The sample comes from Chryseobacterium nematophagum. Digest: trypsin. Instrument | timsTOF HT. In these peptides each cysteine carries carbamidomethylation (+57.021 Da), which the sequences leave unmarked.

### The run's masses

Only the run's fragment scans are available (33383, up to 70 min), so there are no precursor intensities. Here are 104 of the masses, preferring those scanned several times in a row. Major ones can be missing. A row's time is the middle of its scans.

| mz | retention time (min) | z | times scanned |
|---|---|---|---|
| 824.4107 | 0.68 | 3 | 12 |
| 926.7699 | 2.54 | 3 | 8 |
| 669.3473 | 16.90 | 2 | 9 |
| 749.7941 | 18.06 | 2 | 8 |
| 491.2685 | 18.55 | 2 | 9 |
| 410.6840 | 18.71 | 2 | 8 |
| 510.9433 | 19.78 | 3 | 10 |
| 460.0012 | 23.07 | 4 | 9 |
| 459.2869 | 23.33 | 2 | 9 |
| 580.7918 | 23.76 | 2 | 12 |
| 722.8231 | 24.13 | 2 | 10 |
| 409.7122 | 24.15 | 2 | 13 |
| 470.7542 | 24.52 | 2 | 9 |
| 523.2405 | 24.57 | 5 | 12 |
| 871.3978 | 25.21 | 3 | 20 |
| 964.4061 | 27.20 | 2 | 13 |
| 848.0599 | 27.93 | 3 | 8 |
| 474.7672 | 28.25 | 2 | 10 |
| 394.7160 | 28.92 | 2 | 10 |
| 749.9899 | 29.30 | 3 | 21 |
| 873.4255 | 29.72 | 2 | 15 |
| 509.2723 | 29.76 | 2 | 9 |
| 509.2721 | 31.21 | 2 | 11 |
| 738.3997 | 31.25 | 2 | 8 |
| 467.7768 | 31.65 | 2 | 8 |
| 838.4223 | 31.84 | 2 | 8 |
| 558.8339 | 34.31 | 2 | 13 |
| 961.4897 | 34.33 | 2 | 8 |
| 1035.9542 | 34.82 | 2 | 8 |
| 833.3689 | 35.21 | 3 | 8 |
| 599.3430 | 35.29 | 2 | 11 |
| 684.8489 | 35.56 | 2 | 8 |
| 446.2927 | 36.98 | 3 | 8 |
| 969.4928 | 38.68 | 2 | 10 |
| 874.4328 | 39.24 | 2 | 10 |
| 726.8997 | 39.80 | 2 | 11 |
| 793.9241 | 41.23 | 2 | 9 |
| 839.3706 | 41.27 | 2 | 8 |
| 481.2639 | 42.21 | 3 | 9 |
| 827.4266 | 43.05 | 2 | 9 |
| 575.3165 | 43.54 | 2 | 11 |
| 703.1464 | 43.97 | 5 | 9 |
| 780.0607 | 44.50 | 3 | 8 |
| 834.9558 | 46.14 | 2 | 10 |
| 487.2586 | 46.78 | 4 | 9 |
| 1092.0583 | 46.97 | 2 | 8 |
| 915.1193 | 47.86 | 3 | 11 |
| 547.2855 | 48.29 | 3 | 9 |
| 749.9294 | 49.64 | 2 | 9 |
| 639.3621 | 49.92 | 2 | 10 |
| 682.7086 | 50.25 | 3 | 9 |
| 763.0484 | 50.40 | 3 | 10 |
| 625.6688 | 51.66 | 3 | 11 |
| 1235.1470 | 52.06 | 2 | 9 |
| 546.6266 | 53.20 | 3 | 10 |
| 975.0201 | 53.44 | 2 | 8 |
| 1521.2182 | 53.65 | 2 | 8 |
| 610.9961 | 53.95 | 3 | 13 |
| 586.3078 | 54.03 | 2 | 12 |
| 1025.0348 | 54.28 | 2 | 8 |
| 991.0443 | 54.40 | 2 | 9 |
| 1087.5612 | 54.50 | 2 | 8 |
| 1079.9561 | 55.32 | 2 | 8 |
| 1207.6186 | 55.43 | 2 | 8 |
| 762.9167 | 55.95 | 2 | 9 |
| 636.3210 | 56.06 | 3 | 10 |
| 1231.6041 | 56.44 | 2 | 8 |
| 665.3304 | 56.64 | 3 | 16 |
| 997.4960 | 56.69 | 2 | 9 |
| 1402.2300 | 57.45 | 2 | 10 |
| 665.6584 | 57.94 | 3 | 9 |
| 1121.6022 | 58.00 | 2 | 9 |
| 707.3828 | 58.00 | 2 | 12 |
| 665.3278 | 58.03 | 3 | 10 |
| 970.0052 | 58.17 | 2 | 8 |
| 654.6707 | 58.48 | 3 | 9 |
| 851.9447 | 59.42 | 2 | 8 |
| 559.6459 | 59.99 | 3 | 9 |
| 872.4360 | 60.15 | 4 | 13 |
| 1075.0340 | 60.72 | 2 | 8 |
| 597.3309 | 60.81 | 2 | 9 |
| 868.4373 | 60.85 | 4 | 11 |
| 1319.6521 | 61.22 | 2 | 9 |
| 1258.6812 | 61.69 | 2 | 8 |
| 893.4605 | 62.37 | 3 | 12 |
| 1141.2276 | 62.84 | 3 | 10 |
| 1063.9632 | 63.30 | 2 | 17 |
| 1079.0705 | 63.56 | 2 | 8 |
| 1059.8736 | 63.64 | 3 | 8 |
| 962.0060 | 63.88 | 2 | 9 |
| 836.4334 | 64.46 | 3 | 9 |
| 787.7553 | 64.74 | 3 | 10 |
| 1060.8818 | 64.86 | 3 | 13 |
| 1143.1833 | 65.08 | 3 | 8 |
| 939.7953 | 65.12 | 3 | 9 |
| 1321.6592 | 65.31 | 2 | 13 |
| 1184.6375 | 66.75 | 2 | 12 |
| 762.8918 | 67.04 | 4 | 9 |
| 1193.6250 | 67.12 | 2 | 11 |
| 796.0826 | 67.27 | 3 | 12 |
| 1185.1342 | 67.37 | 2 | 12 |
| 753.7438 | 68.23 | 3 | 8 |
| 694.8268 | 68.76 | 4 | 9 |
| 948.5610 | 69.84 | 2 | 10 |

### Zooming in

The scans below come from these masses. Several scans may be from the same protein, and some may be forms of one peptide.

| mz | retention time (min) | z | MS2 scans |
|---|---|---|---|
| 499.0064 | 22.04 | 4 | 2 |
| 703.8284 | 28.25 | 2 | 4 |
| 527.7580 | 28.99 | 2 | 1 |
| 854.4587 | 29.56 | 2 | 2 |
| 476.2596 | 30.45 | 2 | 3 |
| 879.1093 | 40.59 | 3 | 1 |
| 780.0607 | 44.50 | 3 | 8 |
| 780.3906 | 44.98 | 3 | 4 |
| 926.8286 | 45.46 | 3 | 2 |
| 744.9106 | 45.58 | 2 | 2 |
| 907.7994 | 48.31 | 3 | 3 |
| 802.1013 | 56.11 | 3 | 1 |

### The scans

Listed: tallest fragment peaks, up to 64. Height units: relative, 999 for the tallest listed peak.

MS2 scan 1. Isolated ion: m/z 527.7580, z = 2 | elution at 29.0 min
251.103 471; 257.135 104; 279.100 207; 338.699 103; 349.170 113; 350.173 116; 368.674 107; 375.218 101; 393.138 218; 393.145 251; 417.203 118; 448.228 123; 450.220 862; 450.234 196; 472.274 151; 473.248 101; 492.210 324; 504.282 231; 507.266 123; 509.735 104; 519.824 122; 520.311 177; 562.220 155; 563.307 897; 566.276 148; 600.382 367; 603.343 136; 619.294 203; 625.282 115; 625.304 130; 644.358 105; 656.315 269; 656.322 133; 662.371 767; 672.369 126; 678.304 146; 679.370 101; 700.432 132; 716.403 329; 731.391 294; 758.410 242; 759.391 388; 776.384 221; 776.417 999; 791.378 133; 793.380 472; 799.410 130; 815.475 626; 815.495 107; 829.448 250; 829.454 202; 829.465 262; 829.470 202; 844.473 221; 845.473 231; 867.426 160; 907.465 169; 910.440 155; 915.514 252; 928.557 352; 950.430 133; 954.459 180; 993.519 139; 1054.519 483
Candidates: {"DYNVLTSDK": "secure, 99%"}
Fragment assignments: 349.170 is y3, 450.220 is y4, 563.307 is y5, 662.371 is y6, 776.417 is y7, 279.100 is b2, 393.138 is b3, 492.210 is b4, 793.380 is b7, 644.358 is y6-H2O, 758.410 is y7-H2O, 759.391 is y7-NH3, 251.103 is a2

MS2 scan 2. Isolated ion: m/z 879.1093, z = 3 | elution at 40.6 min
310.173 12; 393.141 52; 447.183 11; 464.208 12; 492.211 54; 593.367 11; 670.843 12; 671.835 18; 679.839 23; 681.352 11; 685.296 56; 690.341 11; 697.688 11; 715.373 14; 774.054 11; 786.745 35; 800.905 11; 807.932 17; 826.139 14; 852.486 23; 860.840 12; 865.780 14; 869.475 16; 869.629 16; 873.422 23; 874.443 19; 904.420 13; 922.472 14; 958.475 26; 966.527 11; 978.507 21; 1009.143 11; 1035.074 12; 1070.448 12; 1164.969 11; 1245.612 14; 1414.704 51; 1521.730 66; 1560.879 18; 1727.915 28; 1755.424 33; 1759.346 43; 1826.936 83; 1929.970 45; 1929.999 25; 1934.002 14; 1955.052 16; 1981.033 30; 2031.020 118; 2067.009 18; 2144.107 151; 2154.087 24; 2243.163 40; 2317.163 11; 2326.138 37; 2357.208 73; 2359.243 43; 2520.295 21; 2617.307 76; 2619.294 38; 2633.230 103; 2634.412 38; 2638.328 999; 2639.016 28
Relative to scan 1, the neutral mass is about 1580.80 Da heavier. The peaks in common include that scan's b3 and b4. Moved by the same mass: scan 1's y3 to 1929.970 (y17 here), y4 to 2031.020 (y18 here), y5 to 2144.107 (y19 here), y6 to 2243.163 (y20 here), y7 to 2357.208 (y21 here).
Candidates: {"DYNVLTSDKGKHYFDASTGLLYK": "secure, 99%"}
Fragment assignments: 310.173 is y2, 593.367 is y5, 852.486 is y8, 1414.704 is y12, 1727.915 is y15, 1929.970 is y17, 2031.020 is y18, 2144.107 is y19, 2243.163 is y20, 2357.208 is y21, 2520.295 is y22, 393.141 is b3, 492.211 is b4, 679.839 is b12 2+, 1521.730 is b13, 2326.138 is b21, 873.422 is parent-NH3 3+

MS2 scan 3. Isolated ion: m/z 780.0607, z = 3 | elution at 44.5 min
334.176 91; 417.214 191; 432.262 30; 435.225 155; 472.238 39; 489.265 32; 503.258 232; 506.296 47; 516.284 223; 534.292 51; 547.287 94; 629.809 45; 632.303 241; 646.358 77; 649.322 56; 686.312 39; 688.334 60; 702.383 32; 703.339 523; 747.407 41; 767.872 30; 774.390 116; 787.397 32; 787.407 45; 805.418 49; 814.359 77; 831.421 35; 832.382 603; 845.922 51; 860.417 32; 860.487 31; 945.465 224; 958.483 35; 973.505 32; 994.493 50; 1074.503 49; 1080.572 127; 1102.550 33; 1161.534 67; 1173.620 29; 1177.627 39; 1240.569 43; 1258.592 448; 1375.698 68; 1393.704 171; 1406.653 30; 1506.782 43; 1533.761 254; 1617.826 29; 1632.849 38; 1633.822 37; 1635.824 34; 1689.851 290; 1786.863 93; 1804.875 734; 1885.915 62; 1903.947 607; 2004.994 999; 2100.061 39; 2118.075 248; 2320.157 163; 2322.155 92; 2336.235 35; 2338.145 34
Candidates: {"GYLTVDGVKFPSEIEAEGNGQK": "secure, 99%"}
Fragment assignments: 503.258 is y5, 632.303 is y6, 703.339 is y7, 832.382 is y8, 945.465 is y9, 1074.503 is y10, 1161.534 is y11, 1258.592 is y12, 629.809 is y12 2+, 1533.761 is y14, 1689.851 is y16, 1804.875 is y17, 1903.947 is y18, 2004.994 is y19, 2118.075 is y20, 334.176 is b3, 435.225 is b4, 534.292 is b5, 649.322 is b6, 805.418 is b8, 1080.572 is b10, 1177.627 is b11, 1393.704 is b13, 1506.782 is b14, 1635.824 is b15, 686.312 is y7-NH3, 1240.569 is y12-H2O, 1786.863 is y17-H2O, 1885.915 is y18-H2O, 994.493 is y19-NH3 2+, 2100.061 is y20-H2O, 417.214 is b4-H2O, 516.284 is b5-H2O, 688.334 is b7-H2O, 787.397 is b8-H2O, 1375.698 is b13-H2O, 1617.826 is b15-H2O, 506.296 is a5, 774.390 is parent-NH3 3+, 432.262 is internal GVKF

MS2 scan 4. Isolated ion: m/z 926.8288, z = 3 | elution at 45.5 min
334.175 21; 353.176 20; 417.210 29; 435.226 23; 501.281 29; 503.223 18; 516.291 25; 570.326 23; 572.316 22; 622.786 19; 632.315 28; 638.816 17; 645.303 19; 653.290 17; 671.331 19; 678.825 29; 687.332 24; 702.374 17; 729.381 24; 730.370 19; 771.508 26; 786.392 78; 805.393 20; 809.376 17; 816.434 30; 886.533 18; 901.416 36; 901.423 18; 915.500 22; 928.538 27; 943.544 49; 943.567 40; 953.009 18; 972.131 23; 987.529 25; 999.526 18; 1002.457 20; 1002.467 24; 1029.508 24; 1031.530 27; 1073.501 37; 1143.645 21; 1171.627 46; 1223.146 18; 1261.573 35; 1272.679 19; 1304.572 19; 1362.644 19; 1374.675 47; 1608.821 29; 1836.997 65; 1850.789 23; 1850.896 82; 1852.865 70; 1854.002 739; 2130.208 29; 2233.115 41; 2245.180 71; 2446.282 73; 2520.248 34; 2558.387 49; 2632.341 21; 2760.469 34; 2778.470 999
Relative to scan 3, the neutral mass is about 440.30 Da heavier. Recurring here: that scan's b3 and b4. Shifted by that mass: scan 3's y5 to 943.567 (y9 here), y7 to 1143.645 (y11 here), y8 to 1272.679 (y12 here), y17 to 2245.180 (y21 here), y20 to 2558.387 (y24 here).
Candidates: {"GYLTVDGVKFPSEIEAEGN(deam)GQKVVIK": "probable, 90%"}
Fragment assignments: 771.508 is y7, 886.533 is y8, 943.567 is y9, 1143.645 is y11, 572.316 is y11 2+, 1272.679 is y12, 987.529 is y18 2+, 2245.180 is y21, 1223.146 is y23 2+, 2558.387 is y24, 334.175 is b3, 435.226 is b4, 2632.341 is b25, 417.210 is b4-H2O, 516.291 is b5-H2O, 915.500 is b9-H2O, 2778.470 is parent

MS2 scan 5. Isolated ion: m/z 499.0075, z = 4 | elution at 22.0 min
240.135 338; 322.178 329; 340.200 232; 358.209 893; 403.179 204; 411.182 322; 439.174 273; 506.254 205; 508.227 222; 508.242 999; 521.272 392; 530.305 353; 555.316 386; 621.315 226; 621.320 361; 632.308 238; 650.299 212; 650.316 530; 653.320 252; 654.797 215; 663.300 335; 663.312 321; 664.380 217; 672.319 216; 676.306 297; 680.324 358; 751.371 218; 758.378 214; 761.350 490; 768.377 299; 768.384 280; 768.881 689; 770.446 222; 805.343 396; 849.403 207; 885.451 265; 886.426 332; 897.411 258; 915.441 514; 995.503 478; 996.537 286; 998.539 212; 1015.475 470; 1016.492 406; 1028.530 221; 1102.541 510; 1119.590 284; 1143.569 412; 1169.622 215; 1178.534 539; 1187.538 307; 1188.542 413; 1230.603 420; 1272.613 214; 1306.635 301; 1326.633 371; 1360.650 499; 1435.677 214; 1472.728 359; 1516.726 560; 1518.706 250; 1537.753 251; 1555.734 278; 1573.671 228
Candidates: {"LSEKPLHCIHQEYPNK": "secure, 99%"}
Fragment assignments: 358.209 is y3, 521.272 is y4, 650.316 is y5, 915.441 is y7, 1028.530 is y8, 1188.542 is y9, 663.312 is y10 2+, 768.377 is y12 2+, 555.316 is b5, 1472.728 is b12, 340.200 is y3-H2O, 632.308 is y5-H2O, 761.350 is y6-NH3, 897.411 is y7-H2O, 506.254 is y8-NH3 2+, 654.797 is y10-NH3 2+, 1518.706 is y12-NH3, 411.182 is internal LHC, 621.320 is internal PLHCI, 758.378 is internal PLHCIH

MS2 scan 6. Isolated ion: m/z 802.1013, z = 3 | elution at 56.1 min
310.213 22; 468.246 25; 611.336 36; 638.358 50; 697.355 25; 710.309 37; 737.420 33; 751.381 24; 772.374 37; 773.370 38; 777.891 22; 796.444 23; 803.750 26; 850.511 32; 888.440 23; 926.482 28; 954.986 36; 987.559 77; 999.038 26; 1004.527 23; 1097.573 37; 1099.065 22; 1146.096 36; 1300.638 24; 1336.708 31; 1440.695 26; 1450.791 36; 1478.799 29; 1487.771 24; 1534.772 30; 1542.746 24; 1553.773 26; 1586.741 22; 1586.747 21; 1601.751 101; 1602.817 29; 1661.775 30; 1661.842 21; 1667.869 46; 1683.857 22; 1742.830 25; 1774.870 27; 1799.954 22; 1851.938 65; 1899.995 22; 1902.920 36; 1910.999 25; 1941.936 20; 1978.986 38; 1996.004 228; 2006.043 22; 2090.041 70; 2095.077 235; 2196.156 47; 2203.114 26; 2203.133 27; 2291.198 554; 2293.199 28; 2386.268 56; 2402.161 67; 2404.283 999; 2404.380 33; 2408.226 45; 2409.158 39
Candidates: {"IPVVSDLSDYQTVHLVGLSFSK": "secure, 99%"}
Fragment assignments: 468.246 is y4, 638.358 is y6, 737.420 is y7, 850.511 is y8, 987.559 is y9, 1478.799 is y13, 954.986 is y17 2+, 1996.004 is y18, 2095.077 is y19, 1097.573 is y20 2+, 2291.198 is y21, 1146.096 is y21 2+, 310.213 is b3, 611.336 is b6, 926.482 is b9, 777.891 is b14 2+, 1667.869 is b15, 1978.986 is y18-NH3, 1300.638 is b12-H2O, 2006.043 is b19-H2O, 2404.283 is parent

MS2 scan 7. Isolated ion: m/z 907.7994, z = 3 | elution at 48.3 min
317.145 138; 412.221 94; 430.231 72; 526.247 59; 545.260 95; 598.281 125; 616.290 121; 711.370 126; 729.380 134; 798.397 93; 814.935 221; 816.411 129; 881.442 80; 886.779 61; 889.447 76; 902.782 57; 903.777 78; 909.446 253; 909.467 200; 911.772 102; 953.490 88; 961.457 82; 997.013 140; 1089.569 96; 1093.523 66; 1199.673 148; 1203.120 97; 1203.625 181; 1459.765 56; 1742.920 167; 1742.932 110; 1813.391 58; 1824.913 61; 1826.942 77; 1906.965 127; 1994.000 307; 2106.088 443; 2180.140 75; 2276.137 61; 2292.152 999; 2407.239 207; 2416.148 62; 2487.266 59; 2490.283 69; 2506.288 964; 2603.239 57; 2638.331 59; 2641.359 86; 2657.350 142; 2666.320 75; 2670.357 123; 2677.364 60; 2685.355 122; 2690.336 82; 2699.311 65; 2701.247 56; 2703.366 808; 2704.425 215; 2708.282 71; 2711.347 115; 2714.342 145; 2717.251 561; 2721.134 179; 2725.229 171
Candidates: {"SQTIDALSYNPANFPTVNVEKIDGK": "probable, 90%"}
Fragment assignments: 1199.673 is y11, 814.935 is y15 2+, 1742.920 is y16, 953.490 is y17 2+, 997.013 is y18 2+, 2106.088 is y19, 2292.152 is y21, 1203.120 is y22 2+, 2506.288 is y23, 317.145 is b3, 430.231 is b4, 545.260 is b5, 616.290 is b6, 729.380 is b7, 816.411 is b8, 1093.523 is b10, 412.221 is b4-H2O, 598.281 is b6-H2O, 711.370 is b7-H2O, 798.397 is b8-H2O, 961.457 is b9-H2O, 1203.625 is y22 2+ M+1

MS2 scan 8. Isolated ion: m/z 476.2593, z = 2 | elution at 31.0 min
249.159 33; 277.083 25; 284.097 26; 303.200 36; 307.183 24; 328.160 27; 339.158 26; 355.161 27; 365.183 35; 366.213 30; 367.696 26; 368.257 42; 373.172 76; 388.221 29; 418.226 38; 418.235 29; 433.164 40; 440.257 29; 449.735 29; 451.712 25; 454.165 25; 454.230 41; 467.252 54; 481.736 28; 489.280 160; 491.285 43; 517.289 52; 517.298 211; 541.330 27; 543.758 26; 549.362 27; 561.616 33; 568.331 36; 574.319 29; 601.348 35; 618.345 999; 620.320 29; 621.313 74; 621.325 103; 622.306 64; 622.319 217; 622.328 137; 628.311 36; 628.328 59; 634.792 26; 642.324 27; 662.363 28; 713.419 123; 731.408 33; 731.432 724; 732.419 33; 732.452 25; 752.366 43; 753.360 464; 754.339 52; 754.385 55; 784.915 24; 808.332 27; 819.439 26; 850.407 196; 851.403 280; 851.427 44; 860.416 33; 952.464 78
Compared with scan 3, the neutral mass is about 1386.66 Da lighter. Moved by the same mass: scan 3's y16 to 303.200 (y3 here), y17 to 418.226 (y4 here), y18 to 517.298 (y5 here), y19 to 618.345 (y6 here), y20 to 731.432 (y7 here).
Candidates: {"GYLTVDGVK": "secure, 99%"}
Fragment assignments: 303.200 is y3, 418.226 is y4, 517.298 is y5, 618.345 is y6, 731.432 is y7, 366.213 is y7 2+, 713.419 is y7-H2O, 467.252 is parent-H2O 2+, 373.172 is internal TVDG

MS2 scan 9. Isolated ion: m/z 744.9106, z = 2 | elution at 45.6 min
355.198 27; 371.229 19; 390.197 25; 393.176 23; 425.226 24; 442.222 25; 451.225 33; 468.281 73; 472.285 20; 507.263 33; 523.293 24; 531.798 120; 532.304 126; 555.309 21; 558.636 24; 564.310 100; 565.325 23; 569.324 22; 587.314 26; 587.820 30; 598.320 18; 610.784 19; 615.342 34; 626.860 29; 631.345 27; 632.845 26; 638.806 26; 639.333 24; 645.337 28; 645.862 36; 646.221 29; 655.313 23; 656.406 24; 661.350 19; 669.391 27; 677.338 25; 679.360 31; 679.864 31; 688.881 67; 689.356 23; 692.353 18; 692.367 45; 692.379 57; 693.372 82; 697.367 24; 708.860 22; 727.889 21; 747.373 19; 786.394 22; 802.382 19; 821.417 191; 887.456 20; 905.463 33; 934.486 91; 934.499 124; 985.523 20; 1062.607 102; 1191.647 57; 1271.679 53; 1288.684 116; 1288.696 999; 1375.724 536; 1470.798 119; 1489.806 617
Candidates: {"ISPEKLEQLFER": "secure, 99%"}
Fragment assignments: 451.225 is y3, 564.310 is y4, 692.367 is y5, 821.417 is y6, 934.499 is y7, 1062.607 is y8, 531.798 is y8 2+, 1191.647 is y9, 1288.684 is y10, 1375.724 is y11, 555.309 is b5, 523.293 is y8-NH3 2+, 587.314 is y9-H2O 2+, 587.820 is y9-NH3 2+, 1271.679 is y10-NH3, 679.360 is y11-H2O 2+, 679.864 is y11-NH3 2+, 355.198 is internal PEK, 371.229 is internal EKL, 468.281 is internal PEKL, 532.304 is y8 2+ M+1

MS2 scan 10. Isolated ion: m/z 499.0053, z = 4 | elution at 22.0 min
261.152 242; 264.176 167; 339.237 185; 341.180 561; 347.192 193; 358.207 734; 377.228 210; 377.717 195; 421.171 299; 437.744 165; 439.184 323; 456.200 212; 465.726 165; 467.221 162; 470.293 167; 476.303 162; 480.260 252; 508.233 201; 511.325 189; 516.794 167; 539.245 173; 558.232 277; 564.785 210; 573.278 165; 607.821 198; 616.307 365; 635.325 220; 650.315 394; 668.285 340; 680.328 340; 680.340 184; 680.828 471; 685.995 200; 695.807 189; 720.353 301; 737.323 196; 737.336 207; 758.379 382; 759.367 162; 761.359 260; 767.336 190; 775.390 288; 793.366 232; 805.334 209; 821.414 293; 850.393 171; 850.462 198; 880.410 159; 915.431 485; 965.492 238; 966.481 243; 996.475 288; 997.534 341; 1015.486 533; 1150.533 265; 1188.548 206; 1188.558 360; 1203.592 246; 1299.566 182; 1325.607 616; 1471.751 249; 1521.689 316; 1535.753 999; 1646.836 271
Same precursor as scan 5 and at about the same time. Recurring here: that scan's y3, y5, y7 and y9.
Candidates: {"LSEKPLHCIHQEYPNK": "secure, 99%"}
Fragment assignments: 261.152 is y2, 358.207 is y3, 650.315 is y5, 915.431 is y7, 1188.548 is y9, 1325.607 is y10, 1535.753 is y12, 965.492 is b8, 616.307 is b15 3+, 341.180 is y3-NH3, 761.359 is y6-NH3, 759.367 is y12-H2O 2+, 1646.836 is y13-NH3, 339.237 is internal KPL, 421.171 is internal QEY, 508.233 is internal PLHC, 558.232 is internal HQEY, 758.379 is internal PLHCIH

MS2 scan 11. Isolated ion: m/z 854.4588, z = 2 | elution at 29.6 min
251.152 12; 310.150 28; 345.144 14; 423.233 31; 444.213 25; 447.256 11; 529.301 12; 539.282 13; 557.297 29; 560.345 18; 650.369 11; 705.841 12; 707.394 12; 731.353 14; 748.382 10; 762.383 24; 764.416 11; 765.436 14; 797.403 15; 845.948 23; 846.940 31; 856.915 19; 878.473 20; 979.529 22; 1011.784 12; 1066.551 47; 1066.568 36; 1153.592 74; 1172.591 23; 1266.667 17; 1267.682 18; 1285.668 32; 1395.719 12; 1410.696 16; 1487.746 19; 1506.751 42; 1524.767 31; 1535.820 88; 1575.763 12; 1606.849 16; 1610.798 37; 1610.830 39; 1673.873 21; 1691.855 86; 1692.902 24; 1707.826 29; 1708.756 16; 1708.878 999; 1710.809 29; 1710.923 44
Candidates: {"TAHIINNANEVSLSPK": "probable, 90%"}
Fragment assignments: 1172.591 is y11, 1285.668 is y12, 1535.820 is y14, 1606.849 is y15, 310.150 is b3, 423.233 is b4, 650.369 is b6, 764.416 is b7, 1267.682 is y12-H2O, 845.948 is parent-NH3 2+
Likely also present: VSQELSSTNGFLGDKK, charge 2, m/z 855.44; its peaks: 447.256 is y4, 731.353 is b7, 878.473 is y8, 1066.551 is y10, 1266.667 is y12, 1610.798 is y15

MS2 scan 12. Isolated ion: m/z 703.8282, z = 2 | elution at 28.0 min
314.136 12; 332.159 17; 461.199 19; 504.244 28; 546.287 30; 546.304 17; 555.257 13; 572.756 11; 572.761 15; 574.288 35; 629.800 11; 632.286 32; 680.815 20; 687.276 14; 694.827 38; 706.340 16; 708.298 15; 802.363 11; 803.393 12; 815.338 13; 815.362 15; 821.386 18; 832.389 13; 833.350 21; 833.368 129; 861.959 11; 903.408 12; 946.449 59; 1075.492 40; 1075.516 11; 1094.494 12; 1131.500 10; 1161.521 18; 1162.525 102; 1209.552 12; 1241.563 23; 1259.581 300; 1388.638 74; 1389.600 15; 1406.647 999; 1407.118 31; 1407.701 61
Candidates: {"FPSEIEAEGN(deam)GQK": "uncertain, 50%", "FPSEIEAEGNGQ(deam)K": "uncertain, 50%"}
Fragment assignments (best match): 504.244 is y5, 833.368 is y8, 946.449 is y9, 1075.492 is y10, 1162.525 is y11, 1259.581 is y12, 332.159 is b3, 461.199 is b4, 574.288 is b5, 903.408 is b8, 815.362 is y8-H2O, 572.761 is y11-H2O 2+, 1241.563 is y12-H2O, 694.827 is parent-H2O 2+, 1406.647 is parent, 314.136 is internal PSE

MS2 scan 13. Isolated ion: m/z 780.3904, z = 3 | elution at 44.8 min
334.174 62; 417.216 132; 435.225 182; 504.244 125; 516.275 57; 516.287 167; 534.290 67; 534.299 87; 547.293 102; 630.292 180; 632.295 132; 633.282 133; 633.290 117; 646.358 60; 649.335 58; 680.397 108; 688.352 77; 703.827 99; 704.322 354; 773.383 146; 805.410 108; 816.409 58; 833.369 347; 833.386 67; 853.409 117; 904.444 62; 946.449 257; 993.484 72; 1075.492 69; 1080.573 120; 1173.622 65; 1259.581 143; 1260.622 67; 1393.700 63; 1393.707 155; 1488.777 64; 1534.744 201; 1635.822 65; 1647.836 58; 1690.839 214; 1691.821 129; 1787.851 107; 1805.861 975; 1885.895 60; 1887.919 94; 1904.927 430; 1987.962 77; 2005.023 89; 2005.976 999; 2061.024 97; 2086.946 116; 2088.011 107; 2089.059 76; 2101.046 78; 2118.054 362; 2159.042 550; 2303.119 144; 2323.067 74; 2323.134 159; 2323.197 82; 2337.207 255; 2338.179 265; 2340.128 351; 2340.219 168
Compared with scan 3, this peptide measures about 0.99 Da heavier. Shared peaks include that scan's b3, b4, b5, b8, b10, b13 and b15. Moved by the same mass: that scan's y5 to 504.244, y6 to 633.282, y7 to 704.322, y8 to 833.369, y9 to 946.449.
Candidates: {"GYLTVDGVKFPSEIEAEGN(deam)GQK": "favoured, 75%", "GYLTVDGVKFPSEIEAEGNGQ(deam)K": "outside chance, 20%"}
Fragment assignments (best match): 504.244 is y5, 633.282 is y6, 704.322 is y7, 833.369 is y8, 946.449 is y9, 1075.492 is y10, 1259.581 is y12, 630.292 is y12 2+, 703.827 is y13 2+, 1534.744 is y14, 1690.839 is y16, 1805.861 is y17, 1904.927 is y18, 2005.976 is y19, 334.174 is b3, 435.225 is b4, 534.290 is b5, 805.410 is b8, 1080.573 is b10, 1393.700 is b13, 1635.822 is b15, 1787.851 is y17-H2O, 1987.962 is y19-H2O, 2101.046 is y20-H2O, 417.216 is b4-H2O, 516.287 is b5-H2O, 688.352 is b13-H2O 2+, 1488.777 is b14-H2O

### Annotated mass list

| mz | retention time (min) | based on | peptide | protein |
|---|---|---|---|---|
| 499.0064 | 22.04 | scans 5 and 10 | LSEKPLHCIHQEYPNK | DUF2891 domain-containing protein (A0A3M7LAI5) |
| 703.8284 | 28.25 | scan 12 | FPSEIEAEGN(deam)GQK (site uncertain) | Outer membrane lipoprotein carrier protein LolA (A0A3M7LCP9) |
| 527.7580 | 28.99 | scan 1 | DYNVLTSDK | Outer membrane lipoprotein carrier protein LolA (A0A3M7LCP9) |
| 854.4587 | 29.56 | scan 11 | TAHIINNANEVSLSPK | DUF2891 domain-containing protein (A0A3M7LAI5) |
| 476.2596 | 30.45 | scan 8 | GYLTVDGVK | Outer membrane lipoprotein carrier protein LolA (A0A3M7LCP9) |
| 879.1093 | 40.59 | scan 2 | DYNVLTSDKGKHYFDASTGLLYK | Outer membrane lipoprotein carrier protein LolA (A0A3M7LCP9) |
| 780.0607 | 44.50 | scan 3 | GYLTVDGVKFPSEIEAEGNGQK | Outer membrane lipoprotein carrier protein LolA (A0A3M7LCP9) |
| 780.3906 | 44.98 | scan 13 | GYLTVDGVKFPSEIEAEGN(deam)GQK (site uncertain) | Outer membrane lipoprotein carrier protein LolA (A0A3M7LCP9) |
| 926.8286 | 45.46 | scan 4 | GYLTVDGVKFPSEIEAEGN(deam)GQKVVIK | Outer membrane lipoprotein carrier protein LolA (A0A3M7LCP9) |
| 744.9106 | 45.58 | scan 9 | ISPEKLEQLFER | Phenylacetate-CoA oxygenase (A0A3M7LFX2) |
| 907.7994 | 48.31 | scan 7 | SQTIDALSYNPANFPTVNVEKIDGK | Outer membrane lipoprotein carrier protein LolA (A0A3M7LCP9) |
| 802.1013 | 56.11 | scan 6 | IPVVSDLSDYQTVHLVGLSFSK | DUF2891 domain-containing protein (A0A3M7LAI5) |

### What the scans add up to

- Scans 1, 2, 3, 4, 7, 8, 12 and 13: 7 peptides of Outer membrane lipoprotein carrier protein LolA (D1632_06185, A0A3M7LCP9). These scans cover residues 127-174 and 186-211 of its 227 residues.
- Scans 5, 6, 10 and 11: 3 peptides of DUF2891 domain-containing protein (D1632_09125, A0A3M7LAI5). These scans cover residues 31-62 and 277-298 of its 355 residues.